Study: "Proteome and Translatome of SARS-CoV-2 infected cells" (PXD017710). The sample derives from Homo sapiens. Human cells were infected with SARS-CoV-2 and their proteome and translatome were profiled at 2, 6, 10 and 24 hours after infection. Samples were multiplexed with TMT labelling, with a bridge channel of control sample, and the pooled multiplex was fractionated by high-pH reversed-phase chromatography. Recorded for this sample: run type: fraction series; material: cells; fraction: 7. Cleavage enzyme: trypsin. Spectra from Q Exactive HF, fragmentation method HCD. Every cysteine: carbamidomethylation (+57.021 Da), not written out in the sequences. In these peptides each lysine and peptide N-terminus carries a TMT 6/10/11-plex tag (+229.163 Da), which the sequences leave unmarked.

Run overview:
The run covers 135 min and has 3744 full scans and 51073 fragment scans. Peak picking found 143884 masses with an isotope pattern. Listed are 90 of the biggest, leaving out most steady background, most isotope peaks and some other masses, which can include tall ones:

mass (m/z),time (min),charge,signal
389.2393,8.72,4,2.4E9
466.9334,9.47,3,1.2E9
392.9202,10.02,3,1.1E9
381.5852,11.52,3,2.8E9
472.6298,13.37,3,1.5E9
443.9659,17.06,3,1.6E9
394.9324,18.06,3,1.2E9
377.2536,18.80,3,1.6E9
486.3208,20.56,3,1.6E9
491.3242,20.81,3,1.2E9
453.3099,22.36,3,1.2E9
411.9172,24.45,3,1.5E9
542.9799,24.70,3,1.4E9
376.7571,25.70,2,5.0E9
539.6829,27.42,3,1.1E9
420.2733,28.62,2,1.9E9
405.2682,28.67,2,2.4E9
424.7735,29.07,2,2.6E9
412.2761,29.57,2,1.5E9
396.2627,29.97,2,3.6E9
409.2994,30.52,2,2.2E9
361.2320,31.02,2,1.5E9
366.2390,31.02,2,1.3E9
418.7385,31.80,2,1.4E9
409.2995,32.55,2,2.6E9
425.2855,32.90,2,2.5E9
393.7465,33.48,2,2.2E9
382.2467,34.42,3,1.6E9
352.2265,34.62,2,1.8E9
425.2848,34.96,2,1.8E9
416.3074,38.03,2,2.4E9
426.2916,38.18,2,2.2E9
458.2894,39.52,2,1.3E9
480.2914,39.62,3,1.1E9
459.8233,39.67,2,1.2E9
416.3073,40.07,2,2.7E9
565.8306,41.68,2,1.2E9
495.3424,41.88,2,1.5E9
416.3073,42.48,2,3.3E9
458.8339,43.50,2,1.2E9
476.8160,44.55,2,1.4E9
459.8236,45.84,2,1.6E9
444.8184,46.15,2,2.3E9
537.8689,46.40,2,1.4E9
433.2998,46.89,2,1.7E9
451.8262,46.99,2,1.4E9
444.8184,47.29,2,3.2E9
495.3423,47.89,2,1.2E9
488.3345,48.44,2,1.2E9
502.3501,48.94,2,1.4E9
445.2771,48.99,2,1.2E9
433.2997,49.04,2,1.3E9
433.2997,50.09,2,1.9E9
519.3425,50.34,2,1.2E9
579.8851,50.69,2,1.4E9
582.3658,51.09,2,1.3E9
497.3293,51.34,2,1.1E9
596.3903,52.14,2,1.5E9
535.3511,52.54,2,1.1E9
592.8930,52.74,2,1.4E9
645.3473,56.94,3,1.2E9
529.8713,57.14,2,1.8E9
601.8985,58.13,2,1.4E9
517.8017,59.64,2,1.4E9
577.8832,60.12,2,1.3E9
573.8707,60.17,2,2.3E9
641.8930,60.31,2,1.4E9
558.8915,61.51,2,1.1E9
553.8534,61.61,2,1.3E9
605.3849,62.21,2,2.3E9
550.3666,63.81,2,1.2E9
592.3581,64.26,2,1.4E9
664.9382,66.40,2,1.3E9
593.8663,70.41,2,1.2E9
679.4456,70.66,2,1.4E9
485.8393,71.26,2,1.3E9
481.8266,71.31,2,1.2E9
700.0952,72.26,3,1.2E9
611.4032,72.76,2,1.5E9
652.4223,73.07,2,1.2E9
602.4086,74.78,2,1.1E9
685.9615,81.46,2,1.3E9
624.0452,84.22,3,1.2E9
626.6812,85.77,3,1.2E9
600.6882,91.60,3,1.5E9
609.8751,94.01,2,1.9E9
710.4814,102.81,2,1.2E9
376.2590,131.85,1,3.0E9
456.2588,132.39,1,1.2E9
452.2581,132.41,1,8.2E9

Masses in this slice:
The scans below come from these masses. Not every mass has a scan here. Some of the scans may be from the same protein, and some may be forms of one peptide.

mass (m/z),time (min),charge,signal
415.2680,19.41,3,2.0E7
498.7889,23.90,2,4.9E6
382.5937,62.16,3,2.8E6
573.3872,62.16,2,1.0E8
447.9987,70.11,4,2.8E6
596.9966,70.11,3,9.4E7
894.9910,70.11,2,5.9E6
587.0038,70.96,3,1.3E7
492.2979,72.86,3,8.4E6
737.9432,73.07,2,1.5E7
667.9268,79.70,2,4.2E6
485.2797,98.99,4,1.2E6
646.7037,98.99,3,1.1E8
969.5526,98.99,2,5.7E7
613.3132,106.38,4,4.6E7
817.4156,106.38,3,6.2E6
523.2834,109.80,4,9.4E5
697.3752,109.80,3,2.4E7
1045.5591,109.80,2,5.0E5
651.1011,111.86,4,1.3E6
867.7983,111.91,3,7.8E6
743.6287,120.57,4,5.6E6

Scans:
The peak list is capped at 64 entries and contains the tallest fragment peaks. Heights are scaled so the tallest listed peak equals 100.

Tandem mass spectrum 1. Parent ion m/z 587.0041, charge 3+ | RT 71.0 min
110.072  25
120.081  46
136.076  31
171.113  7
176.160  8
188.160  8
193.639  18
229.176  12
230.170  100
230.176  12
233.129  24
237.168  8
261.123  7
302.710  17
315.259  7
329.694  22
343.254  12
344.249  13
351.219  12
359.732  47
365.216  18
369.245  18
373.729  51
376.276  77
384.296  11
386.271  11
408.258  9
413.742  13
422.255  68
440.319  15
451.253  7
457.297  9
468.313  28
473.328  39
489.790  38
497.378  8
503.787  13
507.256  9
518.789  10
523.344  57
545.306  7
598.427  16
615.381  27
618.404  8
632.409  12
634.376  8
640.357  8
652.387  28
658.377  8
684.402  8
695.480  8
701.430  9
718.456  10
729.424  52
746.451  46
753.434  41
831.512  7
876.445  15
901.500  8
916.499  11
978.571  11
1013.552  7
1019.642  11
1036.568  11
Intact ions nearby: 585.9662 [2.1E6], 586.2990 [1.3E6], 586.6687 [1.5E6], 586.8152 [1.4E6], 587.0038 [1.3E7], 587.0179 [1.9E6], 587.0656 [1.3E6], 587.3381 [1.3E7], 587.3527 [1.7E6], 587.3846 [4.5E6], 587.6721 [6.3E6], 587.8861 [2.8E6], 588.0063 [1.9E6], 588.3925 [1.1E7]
Explained peaks:
- y_1+, 376.276
- y_2+, 523.344
- y_3+, 652.387
- y_4+, 753.434
- y_5+, 916.499
- y_6+, 1013.552
- b_1+, 386.271
- b_1++, 193.639
- b_3+, 632.409
- b_4+, 746.451
- b_4++, 373.729
- b_5++, 422.255
- b_6++, 503.787
- y_3-H2O+, 634.376
- b_2-NH3+, 468.313
- b_3-NH3+, 615.381
- b_4-NH3+, 729.424
- b_4-NH3++, 365.216
- b_5-NH3++, 413.742
- b_7-H2O++, 545.306
- a_4+, 718.456
- internal PY-CO, 233.129
- internal PY, 261.123
- Imm-F, 120.081
- Imm-Y, 136.076
- cleaved tag, 230.170
Sequences that fit:
#1 RVFNPYTEFK - very strong, 99%
From: EF-hand domain-containing protein D2 (EFHD2, Q96C19)

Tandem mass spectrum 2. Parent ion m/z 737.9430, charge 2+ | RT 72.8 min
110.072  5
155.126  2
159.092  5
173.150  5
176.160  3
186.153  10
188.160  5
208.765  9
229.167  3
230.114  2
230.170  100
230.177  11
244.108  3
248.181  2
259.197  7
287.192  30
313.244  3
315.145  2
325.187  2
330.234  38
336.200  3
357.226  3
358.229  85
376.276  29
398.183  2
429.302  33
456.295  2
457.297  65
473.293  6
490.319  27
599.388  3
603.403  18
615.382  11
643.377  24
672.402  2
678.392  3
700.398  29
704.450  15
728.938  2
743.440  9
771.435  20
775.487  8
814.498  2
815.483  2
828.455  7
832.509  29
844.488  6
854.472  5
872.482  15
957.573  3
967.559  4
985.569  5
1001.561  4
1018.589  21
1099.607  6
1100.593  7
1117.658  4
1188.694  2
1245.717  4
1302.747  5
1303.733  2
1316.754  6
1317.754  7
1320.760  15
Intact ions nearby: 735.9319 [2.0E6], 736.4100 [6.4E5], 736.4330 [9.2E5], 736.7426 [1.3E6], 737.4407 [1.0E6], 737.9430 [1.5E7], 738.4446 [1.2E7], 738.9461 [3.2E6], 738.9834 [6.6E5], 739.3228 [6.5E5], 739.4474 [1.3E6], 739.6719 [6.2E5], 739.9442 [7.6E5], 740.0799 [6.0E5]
Explained peaks:
- y_1+, 376.276
- y_2+, 490.319
- y_3+, 603.403
- y_4+, 704.450
- y_5+, 775.487
- y_6+, 832.509
- y_7+, 1018.589
- y_8+, 1117.658
- y_9+, 1188.694
- b_1+, 287.192
- b_2+, 358.229
- b_3+, 457.297
- b_4+, 643.377
- b_5+, 700.398
- b_6+, 771.435
- b_7+, 872.482
- b_8+, 985.569
- b_9+, 1099.607
- y_2-NH3+, 473.293
- y_6-H2O+, 814.498
- y_6-NH3+, 815.483
- y_7-NH3+, 1001.561
- b_7-H2O+, 854.472
- b_8-H2O+, 967.559
- a_1+, 259.197
- a_2+, 330.234
- a_3+, 429.302
- a_4+, 615.382
- a_5+, 672.402
- a_6+, 743.440
- a_7+, 844.488
- a_8+, 957.573
- precursor-H2O++, 728.938
- internal GAT, 230.114
- internal WG, 244.108
- internal WGA, 315.145
- Imm-W, 159.092
- cleaved tag, 230.170
Sequences that fit:
#1 GAVWGATLNK - very strong, 99%
From: Serine-threonine kinase receptor-associated protein (STRAP, Q9Y3F4)

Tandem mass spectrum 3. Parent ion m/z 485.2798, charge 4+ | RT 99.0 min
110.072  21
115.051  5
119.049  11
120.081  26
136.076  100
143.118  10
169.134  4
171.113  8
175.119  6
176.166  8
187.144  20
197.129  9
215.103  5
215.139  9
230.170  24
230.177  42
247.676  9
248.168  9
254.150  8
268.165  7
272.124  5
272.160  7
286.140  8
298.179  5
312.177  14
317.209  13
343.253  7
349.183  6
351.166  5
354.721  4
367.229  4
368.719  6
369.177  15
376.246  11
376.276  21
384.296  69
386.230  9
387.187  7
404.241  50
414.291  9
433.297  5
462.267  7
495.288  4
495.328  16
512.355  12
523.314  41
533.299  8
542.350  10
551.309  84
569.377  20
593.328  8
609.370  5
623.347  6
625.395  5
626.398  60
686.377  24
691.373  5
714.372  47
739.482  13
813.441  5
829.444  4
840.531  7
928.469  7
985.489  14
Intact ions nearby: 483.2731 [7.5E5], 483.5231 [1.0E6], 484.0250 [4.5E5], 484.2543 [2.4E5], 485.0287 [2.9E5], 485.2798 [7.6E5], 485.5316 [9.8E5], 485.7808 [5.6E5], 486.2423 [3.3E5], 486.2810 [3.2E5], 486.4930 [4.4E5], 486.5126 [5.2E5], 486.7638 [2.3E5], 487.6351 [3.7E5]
Explained peaks:
- y_1+, 175.119
- y_3+, 349.183
- y_4+, 462.267
- y_6+, 691.373
- b_1+, 367.229
- b_2+, 495.288
- b_3+, 623.347
- b_3++, 312.177
- b_4++, 368.719
- y_11-NH3++, 593.328
- Imm-H, 110.072
- cleaved tag, 230.170
Sequences that fit:
#1 HQQLLGEVLTQLSSR - strong, 90%
From: Cullin-1 (CUL1, Q13616)

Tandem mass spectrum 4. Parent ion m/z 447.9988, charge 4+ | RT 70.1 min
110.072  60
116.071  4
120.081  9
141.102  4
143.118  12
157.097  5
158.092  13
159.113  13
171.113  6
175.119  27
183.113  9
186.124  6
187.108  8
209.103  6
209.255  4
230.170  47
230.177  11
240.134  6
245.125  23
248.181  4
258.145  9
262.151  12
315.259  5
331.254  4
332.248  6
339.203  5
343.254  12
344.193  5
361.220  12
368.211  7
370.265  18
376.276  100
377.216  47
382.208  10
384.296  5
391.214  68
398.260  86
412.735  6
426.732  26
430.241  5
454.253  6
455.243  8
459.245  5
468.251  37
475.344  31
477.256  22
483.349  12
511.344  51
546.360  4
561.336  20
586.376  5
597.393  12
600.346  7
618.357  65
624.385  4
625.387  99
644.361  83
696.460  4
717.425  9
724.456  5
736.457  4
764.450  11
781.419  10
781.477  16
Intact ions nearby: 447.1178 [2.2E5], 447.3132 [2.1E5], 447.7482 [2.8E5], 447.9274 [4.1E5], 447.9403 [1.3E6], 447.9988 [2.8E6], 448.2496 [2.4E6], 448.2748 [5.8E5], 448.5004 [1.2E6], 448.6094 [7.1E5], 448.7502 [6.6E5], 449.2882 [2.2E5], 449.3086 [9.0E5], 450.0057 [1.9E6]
Explained peaks:
- y_1+, 376.276
- y_2+, 475.344
- b_1+, 343.254
- b_3+, 644.361
- b_4+, 781.419
- b_4++, 391.214
- b_5++, 426.732
- b_6++, 477.256
- y_3-H2O+, 586.376
- b_4-H2O++, 382.208
- b_6-H2O++, 468.251
- a_1+, 315.259
- Imm-H, 110.072
- cleaved tag, 230.170
Sequences that fit:
#1 LWDHATMTEVK - very strong, 99%
From: Serine-threonine kinase receptor-associated protein (STRAP, Q9Y3F4)

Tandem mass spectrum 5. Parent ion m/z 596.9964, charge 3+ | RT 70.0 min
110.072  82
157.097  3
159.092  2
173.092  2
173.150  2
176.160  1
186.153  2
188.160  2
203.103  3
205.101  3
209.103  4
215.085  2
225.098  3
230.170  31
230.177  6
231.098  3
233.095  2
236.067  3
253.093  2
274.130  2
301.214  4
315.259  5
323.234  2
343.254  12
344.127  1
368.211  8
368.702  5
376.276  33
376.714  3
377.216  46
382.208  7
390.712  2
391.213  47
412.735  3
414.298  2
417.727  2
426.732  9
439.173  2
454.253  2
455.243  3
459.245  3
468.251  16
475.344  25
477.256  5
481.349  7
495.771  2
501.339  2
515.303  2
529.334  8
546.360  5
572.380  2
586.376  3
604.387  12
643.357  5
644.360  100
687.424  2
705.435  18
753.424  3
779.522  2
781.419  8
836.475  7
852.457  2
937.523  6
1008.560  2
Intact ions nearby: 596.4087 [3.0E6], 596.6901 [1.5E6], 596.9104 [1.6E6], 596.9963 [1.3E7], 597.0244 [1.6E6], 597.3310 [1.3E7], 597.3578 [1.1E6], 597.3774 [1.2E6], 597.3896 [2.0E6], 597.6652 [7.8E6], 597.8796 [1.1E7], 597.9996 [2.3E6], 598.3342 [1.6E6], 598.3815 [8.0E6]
Same neutral mass as scan 4, at another charge and at about the same time. Shared peaks include that scan's b_1+, b_3+, b_4+, b_4++, b_5++, b_6++, y_1+ and y_2+.
Explained peaks:
- y_1+, 376.276
- y_2+, 475.344
- y_3+, 604.387
- y_4+, 705.435
- y_5+, 836.475
- y_6+, 937.523
- y_7+, 1008.560
- b_1+, 343.254
- b_2+, 529.334
- b_3+, 644.360
- b_4+, 781.419
- b_4++, 391.213
- b_5+, 852.457
- b_5++, 426.732
- b_6++, 477.256
- y_3-H2O+, 586.376
- y_4-H2O+, 687.424
- b_4-H2O++, 382.208
- b_5-H2O++, 417.727
- b_6-H2O++, 468.251
- a_1+, 315.259
- a_2+, 501.339
- a_4+, 753.424
- internal AT, 173.092
- internal TE-CO, 203.103
- internal TM-CO, 205.101
- internal HA, 209.103
- internal TM-H2O, 215.085
- internal DH-CO, 225.098
- internal TE, 231.098
- internal TM, 233.095
- internal DH, 253.093
- internal WDH, 439.173
- Imm-H, 110.072
- Imm-W, 159.092
- cleaved tag, 230.170
Sequences that fit:
#1 LWDHATMTEVK - very strong, 99%
From: Serine-threonine kinase receptor-associated protein (STRAP, Q9Y3F4)

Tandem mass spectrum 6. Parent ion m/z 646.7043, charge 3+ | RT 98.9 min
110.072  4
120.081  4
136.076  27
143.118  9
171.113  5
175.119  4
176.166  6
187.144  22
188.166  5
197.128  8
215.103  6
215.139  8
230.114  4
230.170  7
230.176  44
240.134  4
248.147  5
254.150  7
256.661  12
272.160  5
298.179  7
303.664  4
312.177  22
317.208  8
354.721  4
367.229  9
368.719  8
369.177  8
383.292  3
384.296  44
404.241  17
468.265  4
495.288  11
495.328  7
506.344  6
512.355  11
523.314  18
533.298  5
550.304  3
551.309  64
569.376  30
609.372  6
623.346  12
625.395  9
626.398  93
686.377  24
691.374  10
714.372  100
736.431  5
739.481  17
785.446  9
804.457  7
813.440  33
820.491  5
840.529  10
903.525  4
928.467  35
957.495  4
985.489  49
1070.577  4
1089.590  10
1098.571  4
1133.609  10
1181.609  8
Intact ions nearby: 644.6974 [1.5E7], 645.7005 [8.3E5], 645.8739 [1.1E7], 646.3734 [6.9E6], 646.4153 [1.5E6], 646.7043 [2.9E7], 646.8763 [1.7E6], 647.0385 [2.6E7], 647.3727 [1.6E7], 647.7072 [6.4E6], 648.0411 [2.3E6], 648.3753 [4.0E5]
The same neutral mass as scan 3, at another charge and at about the same time. Recurring here: scan 3's b_1+, b_2+, b_3+, b_3++, b_4++, y_1+ and y_6+.
Explained peaks:
- y_1+, 175.119
- y_6+, 691.374
- y_7+, 804.457
- y_8+, 903.525
- y_10+, 1089.590
- b_1+, 367.229
- b_2+, 495.288
- b_2++, 248.147
- b_3+, 623.346
- b_3++, 312.177
- b_4+, 736.431
- b_4++, 368.719
- b_3-NH3++, 303.664
- Imm-H, 110.072
- cleaved tag, 230.170
Sequences that fit:
#1 HQQLLGEVLTQLSSR - strong, 90%
From: Cullin-1 (CUL1, Q13616)

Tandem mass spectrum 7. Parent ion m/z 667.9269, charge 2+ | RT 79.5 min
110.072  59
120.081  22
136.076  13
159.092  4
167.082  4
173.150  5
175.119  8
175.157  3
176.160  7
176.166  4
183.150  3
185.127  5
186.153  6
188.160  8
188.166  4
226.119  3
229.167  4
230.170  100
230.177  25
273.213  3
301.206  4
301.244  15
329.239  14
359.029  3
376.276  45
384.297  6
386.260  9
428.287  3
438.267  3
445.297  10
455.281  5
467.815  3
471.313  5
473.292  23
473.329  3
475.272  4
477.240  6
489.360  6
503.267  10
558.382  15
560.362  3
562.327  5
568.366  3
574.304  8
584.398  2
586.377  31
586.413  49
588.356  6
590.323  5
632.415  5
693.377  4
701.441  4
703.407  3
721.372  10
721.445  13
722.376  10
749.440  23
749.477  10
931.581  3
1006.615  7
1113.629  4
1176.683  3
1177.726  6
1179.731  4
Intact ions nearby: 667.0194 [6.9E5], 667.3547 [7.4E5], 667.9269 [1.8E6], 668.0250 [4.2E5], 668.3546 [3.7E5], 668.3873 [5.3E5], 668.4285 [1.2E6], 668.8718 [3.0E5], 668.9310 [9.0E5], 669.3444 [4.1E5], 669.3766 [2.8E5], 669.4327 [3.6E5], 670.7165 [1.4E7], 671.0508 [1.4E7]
Explained peaks:
- y_1+, 376.276
- y_2+, 489.360
- y_3+, 586.413
- y_4+, 749.477
- y_7+, 1006.615
- b_1+, 329.239
- b_2+, 386.260
- b_3+, 473.292
- b_4+, 586.377
- b_5+, 749.440
- y_6-H2O+, 931.581
- b_3-H2O+, 455.281
- b_4-H2O+, 568.366
- a_1+, 301.244
- a_3+, 445.297
- a_4+, 558.382
- a_5+, 721.445
- Imm-Y, 136.076
- cleaved tag, 230.170
Sequences that fit:
#1 VGSLYPIK - very strong, 99%
From: Beta/gamma crystallin domain-containing protein 2 (CRYBG2, Q8N1P7)

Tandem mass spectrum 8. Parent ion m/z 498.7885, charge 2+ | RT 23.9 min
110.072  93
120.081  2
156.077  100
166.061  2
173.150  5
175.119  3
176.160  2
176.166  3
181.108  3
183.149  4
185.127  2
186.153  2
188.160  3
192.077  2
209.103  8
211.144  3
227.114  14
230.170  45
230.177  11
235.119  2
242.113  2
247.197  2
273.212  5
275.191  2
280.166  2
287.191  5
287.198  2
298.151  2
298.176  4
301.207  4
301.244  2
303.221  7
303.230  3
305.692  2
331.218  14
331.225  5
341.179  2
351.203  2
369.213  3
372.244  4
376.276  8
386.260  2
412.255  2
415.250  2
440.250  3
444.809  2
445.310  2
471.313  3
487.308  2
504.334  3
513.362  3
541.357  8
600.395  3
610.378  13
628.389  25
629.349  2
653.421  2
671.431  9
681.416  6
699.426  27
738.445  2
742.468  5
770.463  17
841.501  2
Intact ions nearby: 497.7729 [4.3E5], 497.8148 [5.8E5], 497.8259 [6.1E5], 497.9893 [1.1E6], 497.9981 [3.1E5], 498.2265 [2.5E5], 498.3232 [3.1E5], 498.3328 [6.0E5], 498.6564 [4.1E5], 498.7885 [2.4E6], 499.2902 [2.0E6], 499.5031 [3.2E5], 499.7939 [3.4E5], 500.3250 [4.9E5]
Explained peaks:
- y_1+, 156.077
- y_2+, 227.114
- y_3+, 298.151
- b_1+, 331.218
- b_3+, 541.357
- b_4+, 628.389
- b_5+, 699.426
- b_6+, 770.463
- b_7+, 841.501
- y_2-H2O+, 209.103
- b_4-H2O+, 610.378
- b_5-H2O+, 681.416
- a_1+, 303.221
- a_3+, 513.362
- a_4+, 600.395
- a_5+, 671.431
- a_6+, 742.468
- internal PL-CO, 183.149
- internal PL, 211.144
- internal PLS-H2O, 280.166
- internal PLS, 298.176
- internal PLSA, 369.213
- internal PLSAA, 440.250
- Imm-H, 110.072
- cleaved tag, 230.170
Sequences that fit:
#1 TPLSAAAH - very strong, 99%
From: Cytoplasmic dynein 1 intermediate chain 2 (DYNC1I2, Q13409) (or a close relative)

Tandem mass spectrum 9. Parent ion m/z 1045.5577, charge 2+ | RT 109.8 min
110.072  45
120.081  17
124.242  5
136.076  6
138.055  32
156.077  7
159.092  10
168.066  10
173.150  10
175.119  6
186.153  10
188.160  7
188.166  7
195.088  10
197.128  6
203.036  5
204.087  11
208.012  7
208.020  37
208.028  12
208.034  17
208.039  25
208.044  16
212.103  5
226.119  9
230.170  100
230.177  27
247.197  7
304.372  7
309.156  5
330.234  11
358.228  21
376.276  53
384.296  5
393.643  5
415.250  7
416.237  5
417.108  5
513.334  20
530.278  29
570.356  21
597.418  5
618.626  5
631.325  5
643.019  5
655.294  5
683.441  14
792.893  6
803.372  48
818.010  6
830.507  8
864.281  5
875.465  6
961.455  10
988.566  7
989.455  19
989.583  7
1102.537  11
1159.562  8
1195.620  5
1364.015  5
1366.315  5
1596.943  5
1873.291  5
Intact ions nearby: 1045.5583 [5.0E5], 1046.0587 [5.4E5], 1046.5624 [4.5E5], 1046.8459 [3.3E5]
Explained peaks:
- y_1+, 376.276
- y_2+, 513.334
- y_3+, 570.356
- y_4+, 683.441
- y_5+, 830.507
- b_1+, 358.228
- b_2+, 415.250
- b_3+, 530.278
- b_4+, 631.325
- b_6+, 803.372
- b_7+, 989.455
- b_8+, 1102.537
- b_9+, 1159.562
- a_1+, 330.234
- a_7+, 961.455
- internal GH, 195.088
- Imm-H, 110.072
- Imm-F, 120.081
- Imm-W, 159.092
- cleaved tag, 230.170
Sequences that fit:
#1 QGDTGDWIGTFLGHK - very strong, 99%
From: Serine-threonine kinase receptor-associated protein (STRAP, Q9Y3F4)

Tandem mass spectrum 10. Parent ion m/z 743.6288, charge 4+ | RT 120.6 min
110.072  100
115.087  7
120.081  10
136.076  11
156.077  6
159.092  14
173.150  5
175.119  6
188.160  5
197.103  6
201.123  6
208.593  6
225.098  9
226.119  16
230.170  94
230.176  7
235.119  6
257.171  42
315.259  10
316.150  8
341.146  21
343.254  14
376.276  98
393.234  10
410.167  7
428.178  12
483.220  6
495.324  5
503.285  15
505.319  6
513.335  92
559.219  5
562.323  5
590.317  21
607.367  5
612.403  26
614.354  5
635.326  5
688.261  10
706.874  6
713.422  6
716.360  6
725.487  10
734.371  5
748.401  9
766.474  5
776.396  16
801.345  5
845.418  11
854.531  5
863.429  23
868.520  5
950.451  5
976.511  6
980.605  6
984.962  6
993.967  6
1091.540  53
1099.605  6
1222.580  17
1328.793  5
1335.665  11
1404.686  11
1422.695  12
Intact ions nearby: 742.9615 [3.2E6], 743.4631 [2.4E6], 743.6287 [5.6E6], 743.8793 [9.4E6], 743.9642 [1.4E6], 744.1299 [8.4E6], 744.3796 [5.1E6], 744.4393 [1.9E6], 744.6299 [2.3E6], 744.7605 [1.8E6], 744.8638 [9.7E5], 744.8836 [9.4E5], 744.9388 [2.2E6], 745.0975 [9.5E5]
Explained peaks:
- y_1+, 376.276
- y_2+, 513.335
- y_2++, 257.171
- y_3+, 612.403
- y_4+, 725.487
- y_5+, 854.531
- y_10++, 706.874
- b_1+, 343.254
- b_2+, 503.285
- b_3+, 590.317
- b_4+, 776.396
- b_5+, 863.429
- b_6+, 976.511
- b_7+, 1091.540
- b_8+, 1222.580
- b_9+, 1335.665
- b_10+, 1422.695
- b_14++, 950.451
- b_15++, 993.967
- y_2-H2O+, 495.324
- b_5-H2O+, 845.418
- b_10-H2O+, 1404.686
- b_15-H2O++, 984.962
- a_1+, 315.259
- a_3+, 562.323
- a_4+, 748.401
- internal SH-CO, 197.103
- internal SL, 201.123
- internal SH, 225.098
- internal PQ, 226.119
- internal HP, 235.119
- internal SLD, 316.150
- internal PQD, 341.146
- internal PQDS, 428.178
- internal PQDSM, 559.219
- internal PQDSME, 688.261
- Imm-H, 110.072
- Imm-W, 159.092
- cleaved tag, 230.170
Sequences that fit:
#1 ICSWSLDMLSHPQDSMELVHK - very strong, 99%
From: Cytoplasmic dynein 1 intermediate chain 2 (DYNC1I2, Q13409)

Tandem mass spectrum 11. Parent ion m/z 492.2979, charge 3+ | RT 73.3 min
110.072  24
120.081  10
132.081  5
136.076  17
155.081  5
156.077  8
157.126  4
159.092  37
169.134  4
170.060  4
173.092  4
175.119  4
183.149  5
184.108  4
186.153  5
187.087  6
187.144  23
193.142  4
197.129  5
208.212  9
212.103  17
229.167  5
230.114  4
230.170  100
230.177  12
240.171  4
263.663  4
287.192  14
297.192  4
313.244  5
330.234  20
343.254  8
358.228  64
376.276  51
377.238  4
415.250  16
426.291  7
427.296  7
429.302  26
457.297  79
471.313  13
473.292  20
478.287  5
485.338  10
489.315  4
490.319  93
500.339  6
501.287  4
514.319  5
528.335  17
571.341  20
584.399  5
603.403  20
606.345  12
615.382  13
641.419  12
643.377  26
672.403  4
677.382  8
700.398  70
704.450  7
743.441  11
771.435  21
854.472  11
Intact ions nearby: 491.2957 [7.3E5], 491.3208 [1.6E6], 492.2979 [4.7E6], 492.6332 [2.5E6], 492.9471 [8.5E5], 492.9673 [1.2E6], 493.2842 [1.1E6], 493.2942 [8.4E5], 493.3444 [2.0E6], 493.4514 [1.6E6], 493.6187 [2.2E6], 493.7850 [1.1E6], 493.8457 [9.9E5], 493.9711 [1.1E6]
Same neutral mass as scan 2, in a different charge state and at about the same time. Recurring here: scan 2's b_3+, b_4+, b_5+, b_6+, y_1+, y_2+, y_3+ and y_4+.
Explained peaks:
- y_1+, 376.276
- y_2+, 490.319
- y_3+, 603.403
- y_4+, 704.450
- b_1+, 287.192
- b_2+, 358.228
- b_3+, 457.297
- b_4+, 643.377
- b_5+, 700.398
- b_6+, 771.435
- y_2-NH3+, 473.292
- y_7-NH3++, 501.287
- b_7-H2O+, 854.472
- a_2+, 330.234
- a_3+, 429.302
- a_4+, 615.382
- a_5+, 672.403
- a_6+, 743.441
- internal AT-H2O, 155.081
- internal AT, 173.092
- internal GAT-H2O, 212.103
- internal GAT, 230.114
- Imm-W, 159.092
- cleaved tag, 230.170
Sequences that fit:
#1 GAVWGATLNK - very strong, 99%
From: Serine-threonine kinase receptor-associated protein (STRAP, Q9Y3F4)

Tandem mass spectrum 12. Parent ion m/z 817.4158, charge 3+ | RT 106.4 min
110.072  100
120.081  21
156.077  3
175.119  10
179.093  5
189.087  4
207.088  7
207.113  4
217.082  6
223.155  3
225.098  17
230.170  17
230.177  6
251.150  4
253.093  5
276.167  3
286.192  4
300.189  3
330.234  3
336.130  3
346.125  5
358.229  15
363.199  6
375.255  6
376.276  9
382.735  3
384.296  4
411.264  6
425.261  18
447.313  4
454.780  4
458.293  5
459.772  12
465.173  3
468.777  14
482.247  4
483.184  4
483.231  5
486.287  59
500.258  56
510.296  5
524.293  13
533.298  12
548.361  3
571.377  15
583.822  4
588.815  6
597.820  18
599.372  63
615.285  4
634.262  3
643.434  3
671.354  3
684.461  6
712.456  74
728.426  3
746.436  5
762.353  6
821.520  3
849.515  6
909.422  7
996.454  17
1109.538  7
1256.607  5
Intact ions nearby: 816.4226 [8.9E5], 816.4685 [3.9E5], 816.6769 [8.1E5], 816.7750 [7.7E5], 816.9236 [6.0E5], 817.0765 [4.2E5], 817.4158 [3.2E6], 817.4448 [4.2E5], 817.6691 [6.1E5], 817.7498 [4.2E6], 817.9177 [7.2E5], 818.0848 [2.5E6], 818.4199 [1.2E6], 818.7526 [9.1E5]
Explained peaks:
- y_1+, 175.119
- y_2+, 276.167
- y_3+, 363.199
- y_4+, 500.258
- y_5+, 615.285
- y_6+, 762.353
- y_7+, 909.422
- y_8+, 996.454
- y_9+, 1109.538
- y_10+, 1256.607
- b_1+, 358.229
- b_2+, 486.287
- b_3+, 599.372
- b_4+, 712.456
- b_5+, 849.515
- b_5++, 425.261
- b_6++, 468.777
- b_7++, 533.298
- b_8++, 597.820
- b_9++, 671.354
- y_4-H2O+, 482.247
- y_4-NH3+, 483.231
- b_6-H2O++, 459.772
- b_7-H2O++, 524.293
- b_8-H2O++, 588.815
- a_1+, 330.234
- a_2+, 458.293
- a_3+, 571.377
- a_4+, 684.461
- a_5+, 821.520
- internal ST, 189.087
- internal HS-H2O, 207.088
- internal SE, 217.082
- internal LH-CO, 223.155
- internal HS, 225.098
- internal LH, 251.150
- internal DH, 253.093
- internal SEE, 346.125
- internal HSEE, 483.184
- Imm-H, 110.072
- Imm-F, 120.081
- cleaved tag, 230.170
Sequences that fit:
#1 QQILHSEEFLSFFDHSTR - very strong, 99%
From: Cytoplasmic dynein 1 intermediate chain 2 (DYNC1I2, Q13409)

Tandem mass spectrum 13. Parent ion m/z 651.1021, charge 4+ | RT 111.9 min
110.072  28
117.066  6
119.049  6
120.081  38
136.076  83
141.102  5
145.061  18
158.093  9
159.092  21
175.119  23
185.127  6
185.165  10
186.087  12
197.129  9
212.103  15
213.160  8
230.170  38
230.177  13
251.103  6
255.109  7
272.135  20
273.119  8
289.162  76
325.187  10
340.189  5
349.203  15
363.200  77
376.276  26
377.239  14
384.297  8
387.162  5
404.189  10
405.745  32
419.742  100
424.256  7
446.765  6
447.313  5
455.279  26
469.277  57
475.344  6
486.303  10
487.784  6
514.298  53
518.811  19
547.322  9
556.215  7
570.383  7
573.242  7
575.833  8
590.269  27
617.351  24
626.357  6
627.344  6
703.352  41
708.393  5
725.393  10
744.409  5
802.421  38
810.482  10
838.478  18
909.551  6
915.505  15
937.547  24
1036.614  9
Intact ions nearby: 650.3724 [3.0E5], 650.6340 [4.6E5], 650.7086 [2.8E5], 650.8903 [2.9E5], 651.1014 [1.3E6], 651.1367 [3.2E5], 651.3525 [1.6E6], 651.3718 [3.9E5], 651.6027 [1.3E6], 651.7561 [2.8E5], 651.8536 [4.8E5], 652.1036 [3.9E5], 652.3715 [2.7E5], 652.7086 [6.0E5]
Explained peaks:
- y_1+, 175.119
- y_2+, 289.162
- y_3+, 404.189
- y_4+, 590.269
- y_5+, 703.352
- y_6+, 802.421
- y_7+, 915.505
- b_1+, 377.239
- b_2+, 514.298
- b_4+, 725.393
- b_4++, 363.200
- b_5+, 838.478
- b_5++, 419.742
- b_6+, 937.547
- b_6++, 469.277
- b_7+, 1036.614
- b_7++, 518.811
- b_8++, 547.322
- b_9++, 575.833
- b_10++, 626.357
- y_1-NH3+, 158.093
- y_2-NH3+, 272.135
- y_3-NH3+, 387.162
- y_4-NH3+, 573.242
- b_10-H2O++, 617.351
- a_2+, 486.303
- a_5+, 810.482
- a_6+, 909.551
- internal SG-CO, 117.066
- internal SG, 145.061
- internal LV-CO, 185.165
- internal GQ, 186.087
- internal PN, 212.103
- internal LV, 213.160
- internal YS, 251.103
- internal SGQ-H2O, 255.109
- internal SGQ, 273.119
- internal PNL, 325.187
- internal PNLV, 424.256
- Imm-H, 110.072
- Imm-F, 120.081
- Imm-Y, 136.076
- Imm-W, 159.092
- cleaved tag, 230.170
Sequences that fit:
#1 FHPNLVVGGTYSGQIVLWDNR - very strong, 99%
From: Cytoplasmic dynein 1 intermediate chain 2 (DYNC1I2, Q13409) (or a close relative)

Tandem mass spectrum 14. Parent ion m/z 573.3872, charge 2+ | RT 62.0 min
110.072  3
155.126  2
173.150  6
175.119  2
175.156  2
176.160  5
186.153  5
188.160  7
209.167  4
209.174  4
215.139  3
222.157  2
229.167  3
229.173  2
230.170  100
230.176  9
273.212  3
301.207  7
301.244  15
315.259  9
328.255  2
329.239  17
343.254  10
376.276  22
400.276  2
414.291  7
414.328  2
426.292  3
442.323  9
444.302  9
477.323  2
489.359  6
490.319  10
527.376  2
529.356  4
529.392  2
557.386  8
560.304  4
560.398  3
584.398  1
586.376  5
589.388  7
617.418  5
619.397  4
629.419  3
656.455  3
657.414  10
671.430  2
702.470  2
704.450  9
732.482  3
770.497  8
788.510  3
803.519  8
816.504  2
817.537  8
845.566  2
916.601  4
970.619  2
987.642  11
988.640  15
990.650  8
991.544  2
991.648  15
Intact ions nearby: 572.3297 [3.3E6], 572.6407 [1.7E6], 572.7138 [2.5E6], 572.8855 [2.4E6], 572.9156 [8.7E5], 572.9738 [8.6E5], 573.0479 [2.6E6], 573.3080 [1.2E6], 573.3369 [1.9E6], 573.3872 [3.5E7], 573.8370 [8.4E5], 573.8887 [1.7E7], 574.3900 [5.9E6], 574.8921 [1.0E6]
Explained peaks:
- y_1+, 376.276
- y_2+, 489.359
- y_3+, 560.398
- y_4+, 617.418
- y_5+, 704.450
- y_6+, 817.537
- b_1+, 329.239
- b_2+, 442.323
- b_3+, 529.356
- b_4+, 586.376
- b_5+, 657.414
- b_6+, 770.497
- a_1+, 301.244
- a_2+, 414.328
- a_5+, 629.419
- cleaved tag, 230.170
Sequences that fit:
#1 VLSGALK - strong, 85%
#2 anything else - very weak, 15%
From: Ethylmalonyl-CoA decarboxylase (ECHDC1, Q9NTX5)

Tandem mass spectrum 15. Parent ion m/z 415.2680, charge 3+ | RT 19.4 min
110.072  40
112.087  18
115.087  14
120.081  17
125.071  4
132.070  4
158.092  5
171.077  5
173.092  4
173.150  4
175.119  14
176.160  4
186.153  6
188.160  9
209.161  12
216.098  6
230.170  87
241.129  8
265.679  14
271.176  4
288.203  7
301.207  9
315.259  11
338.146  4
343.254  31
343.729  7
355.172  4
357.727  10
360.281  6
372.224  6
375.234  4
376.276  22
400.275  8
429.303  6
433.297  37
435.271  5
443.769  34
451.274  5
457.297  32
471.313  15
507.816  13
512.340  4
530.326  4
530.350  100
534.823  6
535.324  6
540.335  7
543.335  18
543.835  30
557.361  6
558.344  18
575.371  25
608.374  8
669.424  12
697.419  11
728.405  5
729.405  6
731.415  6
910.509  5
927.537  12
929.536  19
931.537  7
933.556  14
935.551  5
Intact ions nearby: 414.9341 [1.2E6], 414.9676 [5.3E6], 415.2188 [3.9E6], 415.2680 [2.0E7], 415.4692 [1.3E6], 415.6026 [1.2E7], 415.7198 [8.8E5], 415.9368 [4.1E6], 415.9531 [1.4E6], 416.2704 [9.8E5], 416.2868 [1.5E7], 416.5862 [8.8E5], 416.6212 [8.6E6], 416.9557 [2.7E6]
Explained peaks:
- y_1+, 376.276
- y_2+, 433.297
- y_3+, 530.350
- y_3++, 265.679
- y_4++, 343.729
- y_6++, 451.274
- b_1+, 343.254
- b_2+, 457.297
- b_3+, 558.344
- b_4++, 357.727
- y_3-H2O+, 512.340
- y_4-NH3+, 669.424
- b_3-H2O+, 540.335
- b_4-NH3+, 697.419
- a_1+, 315.259
- a_2+, 429.303
- Imm-R-NH3, 112.087
- cleaved tag, 230.170
Sequences that fit:
#1 LNTRPGK - very strong, 99%
From: Beta/gamma crystallin domain-containing protein 2 (CRYBG2, Q8N1P7)

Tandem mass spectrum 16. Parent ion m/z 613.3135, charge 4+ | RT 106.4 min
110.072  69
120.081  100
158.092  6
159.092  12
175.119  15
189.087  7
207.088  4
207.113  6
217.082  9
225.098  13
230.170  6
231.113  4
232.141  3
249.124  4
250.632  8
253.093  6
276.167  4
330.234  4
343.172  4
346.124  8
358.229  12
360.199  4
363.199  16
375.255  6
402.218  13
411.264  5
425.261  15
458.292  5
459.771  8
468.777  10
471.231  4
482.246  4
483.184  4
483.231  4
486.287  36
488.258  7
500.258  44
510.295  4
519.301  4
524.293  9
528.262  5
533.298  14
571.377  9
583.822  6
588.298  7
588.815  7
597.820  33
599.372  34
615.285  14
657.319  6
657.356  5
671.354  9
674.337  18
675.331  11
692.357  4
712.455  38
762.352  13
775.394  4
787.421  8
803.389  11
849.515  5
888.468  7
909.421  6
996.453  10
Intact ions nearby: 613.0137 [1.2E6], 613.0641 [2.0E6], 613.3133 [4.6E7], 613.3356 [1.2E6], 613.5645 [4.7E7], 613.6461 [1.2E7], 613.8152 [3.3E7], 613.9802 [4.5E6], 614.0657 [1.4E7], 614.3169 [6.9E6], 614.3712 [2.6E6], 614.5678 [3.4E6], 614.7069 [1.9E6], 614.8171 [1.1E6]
Same neutral mass as scan 12, in a different charge state and at about the same time. Recurring here: that scan's y_1+, y_2+, y_3+, y_4+, y_5+, y_6+, y_7+ and y_8+.
Explained peaks:
- y_1+, 175.119
- y_2+, 276.167
- y_3+, 363.199
- y_4+, 500.258
- y_4++, 250.632
- y_5+, 615.285
- y_6+, 762.352
- y_7+, 909.421
- y_8+, 996.453
- b_1+, 358.229
- b_2+, 486.287
- b_3+, 599.372
- b_4+, 712.455
- b_5+, 849.515
- b_5++, 425.261
- b_6++, 468.777
- b_7++, 533.298
- b_8++, 597.820
- b_9++, 671.354
- y_1-NH3+, 158.092
- y_4-H2O+, 482.246
- y_4-NH3+, 483.231
- b_6-H2O++, 459.771
- b_7-H2O++, 524.293
- b_8-H2O++, 588.815
- a_1+, 330.234
- a_2+, 458.292
- a_3+, 571.377
- internal ST, 189.087
- internal HS-H2O, 207.088
- internal SE, 217.082
- internal HS, 225.098
- internal DH, 253.093
- internal SEE, 346.124
- internal HSEE, 483.184
- Imm-H, 110.072
- Imm-F, 120.081
- cleaved tag, 230.170
Sequences that fit:
#1 QQILHSEEFLSFFDHSTR - very strong, 99%
From: Cytoplasmic dynein 1 intermediate chain 2 (DYNC1I2, Q13409)

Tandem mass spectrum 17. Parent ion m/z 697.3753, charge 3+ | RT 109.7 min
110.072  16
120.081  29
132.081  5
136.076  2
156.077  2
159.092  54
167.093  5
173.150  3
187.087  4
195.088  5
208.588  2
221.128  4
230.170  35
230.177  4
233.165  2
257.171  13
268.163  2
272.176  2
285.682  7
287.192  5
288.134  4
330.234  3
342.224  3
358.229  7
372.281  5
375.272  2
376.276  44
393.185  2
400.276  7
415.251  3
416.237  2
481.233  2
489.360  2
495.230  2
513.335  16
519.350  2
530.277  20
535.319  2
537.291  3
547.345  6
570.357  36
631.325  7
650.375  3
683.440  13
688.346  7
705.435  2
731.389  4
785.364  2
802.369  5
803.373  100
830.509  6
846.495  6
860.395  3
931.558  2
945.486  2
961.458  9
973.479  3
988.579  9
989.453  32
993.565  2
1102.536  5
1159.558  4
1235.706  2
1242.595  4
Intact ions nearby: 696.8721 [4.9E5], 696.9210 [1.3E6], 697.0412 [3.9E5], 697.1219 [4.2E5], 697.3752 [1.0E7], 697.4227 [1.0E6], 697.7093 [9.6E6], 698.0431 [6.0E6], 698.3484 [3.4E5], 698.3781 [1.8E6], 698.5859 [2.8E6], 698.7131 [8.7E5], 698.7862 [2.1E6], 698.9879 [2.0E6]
Same neutral mass as scan 9, at another charge and at about the same time. Shared peaks include that scan's b_7+, b_8+, b_9+, y_1+, y_2+, y_3+, y_4+ and y_5+.
Explained peaks:
- y_1+, 376.276
- y_2+, 513.335
- y_2++, 257.171
- y_3+, 570.357
- y_3++, 285.682
- y_4+, 683.440
- y_4++, 342.224
- y_5+, 830.509
- y_6+, 931.558
- y_7+, 988.579
- b_1+, 358.229
- b_2+, 415.251
- b_3+, 530.277
- b_4+, 631.325
- b_5+, 688.346
- b_6+, 803.373
- b_7+, 989.453
- b_8+, 1102.536
- b_9+, 1159.558
- b_6-H2O+, 785.364
- b_10-H2O+, 1242.595
- a_1+, 330.234
- a_7+, 961.458
- internal GH-CO, 167.093
- internal GH, 195.088
- Imm-H, 110.072
- Imm-F, 120.081
- Imm-W, 159.092
- cleaved tag, 230.170
Sequences that fit:
#1 QGDTGDWIGTFLGHK - very strong, 99%
From: Serine-threonine kinase receptor-associated protein (STRAP, Q9Y3F4)

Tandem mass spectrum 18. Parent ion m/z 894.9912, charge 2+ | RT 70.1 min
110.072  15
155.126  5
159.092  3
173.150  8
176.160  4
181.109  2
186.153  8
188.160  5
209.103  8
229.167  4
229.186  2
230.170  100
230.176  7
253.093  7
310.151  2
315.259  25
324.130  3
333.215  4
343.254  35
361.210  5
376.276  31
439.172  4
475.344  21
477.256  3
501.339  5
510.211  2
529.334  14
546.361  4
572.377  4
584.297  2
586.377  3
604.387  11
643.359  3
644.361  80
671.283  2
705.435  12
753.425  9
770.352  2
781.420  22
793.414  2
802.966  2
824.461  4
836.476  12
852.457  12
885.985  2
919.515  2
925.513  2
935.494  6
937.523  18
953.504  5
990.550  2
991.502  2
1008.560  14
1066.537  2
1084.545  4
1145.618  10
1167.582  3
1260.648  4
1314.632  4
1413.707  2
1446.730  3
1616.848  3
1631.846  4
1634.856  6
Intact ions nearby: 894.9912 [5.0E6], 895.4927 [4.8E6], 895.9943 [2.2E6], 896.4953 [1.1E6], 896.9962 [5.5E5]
Same neutral mass as scan 5, in a different charge state and at about the same time. Shared peaks include that scan's b_6++, y_1+, y_2+, y_3+, y_4+, y_5+, y_6+ and y_7+.
Explained peaks:
- y_1+, 376.276
- y_2+, 475.344
- y_3+, 604.387
- y_4+, 705.435
- y_5+, 836.476
- y_6+, 937.523
- y_7+, 1008.560
- y_8+, 1145.618
- y_9+, 1260.648
- y_10+, 1446.730
- b_1+, 343.254
- b_2+, 529.334
- b_3+, 644.361
- b_4+, 781.420
- b_5+, 852.457
- b_6+, 953.504
- b_6++, 477.256
- b_7+, 1084.545
- b_9+, 1314.632
- b_10+, 1413.707
- y_3-H2O+, 586.377
- y_6-H2O+, 919.515
- y_7-H2O+, 990.550
- b_6-H2O+, 935.494
- b_7-H2O+, 1066.537
- b_8-H2O+, 1167.582
- b_8-H2O++, 584.297
- a_1+, 315.259
- a_2+, 501.339
- a_4+, 753.425
- a_5+, 824.461
- a_6+, 925.513
- precursor-H2O++, 885.985
- internal HA-CO, 181.109
- internal HA, 209.103
- internal DH, 253.093
- internal HAT, 310.151
- internal DHA, 324.130
- internal WDH, 439.172
- internal WDHA, 510.211
- Imm-H, 110.072
- Imm-W, 159.092
- cleaved tag, 230.170
Sequences that fit:
#1 LWDHATMTEVK - very strong, 99%
From: Serine-threonine kinase receptor-associated protein (STRAP, Q9Y3F4)

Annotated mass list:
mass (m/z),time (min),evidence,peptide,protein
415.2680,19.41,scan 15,LNTRPGK,CRYBG2
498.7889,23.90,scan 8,TPLSAAAH,DYNC1I2 (or a close relative)
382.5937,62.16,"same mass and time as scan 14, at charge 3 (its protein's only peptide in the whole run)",VLSGALK,ECHDC1 (rests on one peptide)
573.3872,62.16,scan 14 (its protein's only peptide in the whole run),VLSGALK,ECHDC1 (rests on one peptide)
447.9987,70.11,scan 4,LWDHATMTEVK,STRAP
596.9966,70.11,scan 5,LWDHATMTEVK,STRAP
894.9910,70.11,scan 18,LWDHATMTEVK,STRAP
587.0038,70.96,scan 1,RVFNPYTEFK,EFHD2
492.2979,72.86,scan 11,GAVWGATLNK,STRAP
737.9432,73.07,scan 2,GAVWGATLNK,STRAP
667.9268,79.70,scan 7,VGSLYPIK,CRYBG2
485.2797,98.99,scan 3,HQQLLGEVLTQLSSR,CUL1
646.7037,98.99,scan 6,HQQLLGEVLTQLSSR,CUL1
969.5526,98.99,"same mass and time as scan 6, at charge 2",HQQLLGEVLTQLSSR,CUL1
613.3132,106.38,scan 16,QQILHSEEFLSFFDHSTR,DYNC1I2
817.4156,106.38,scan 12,QQILHSEEFLSFFDHSTR,DYNC1I2
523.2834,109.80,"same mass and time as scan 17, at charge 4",QGDTGDWIGTFLGHK,STRAP
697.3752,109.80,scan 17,QGDTGDWIGTFLGHK,STRAP
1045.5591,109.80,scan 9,QGDTGDWIGTFLGHK,STRAP
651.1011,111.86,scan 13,FHPNLVVGGTYSGQIVLWDNR,DYNC1I2 (or a close relative)
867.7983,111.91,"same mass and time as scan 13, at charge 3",FHPNLVVGGTYSGQIVLWDNR,DYNC1I2 (or a close relative)
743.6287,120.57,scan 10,ICSWSLDMLSHPQDSMELVHK,DYNC1I2

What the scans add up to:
- Scans 2, 4, 5, 9, 11, 17 and 18: 3 peptides of Serine-threonine kinase receptor-associated protein (STRAP, Q9Y3F4). These scans cover residues 45-69 and 168-178 of its 350 residues.
- Scans 7 and 15: 2 peptides of Beta/gamma crystallin domain-containing protein 2 (CRYBG2, Q8N1P7). These scans cover residues 981-987 and 1518-1525 of its 1661 residues.
- Scans 8, 10, 12, 13 and 16: 4 peptides of Cytoplasmic dynein 1 intermediate chain 2 (DYNC1I2, Q13409). These scans cover residues 214-231, 343-363, 373-380 and 407-427 of its 638 residues. 2 of the peptides could also come from a close relative.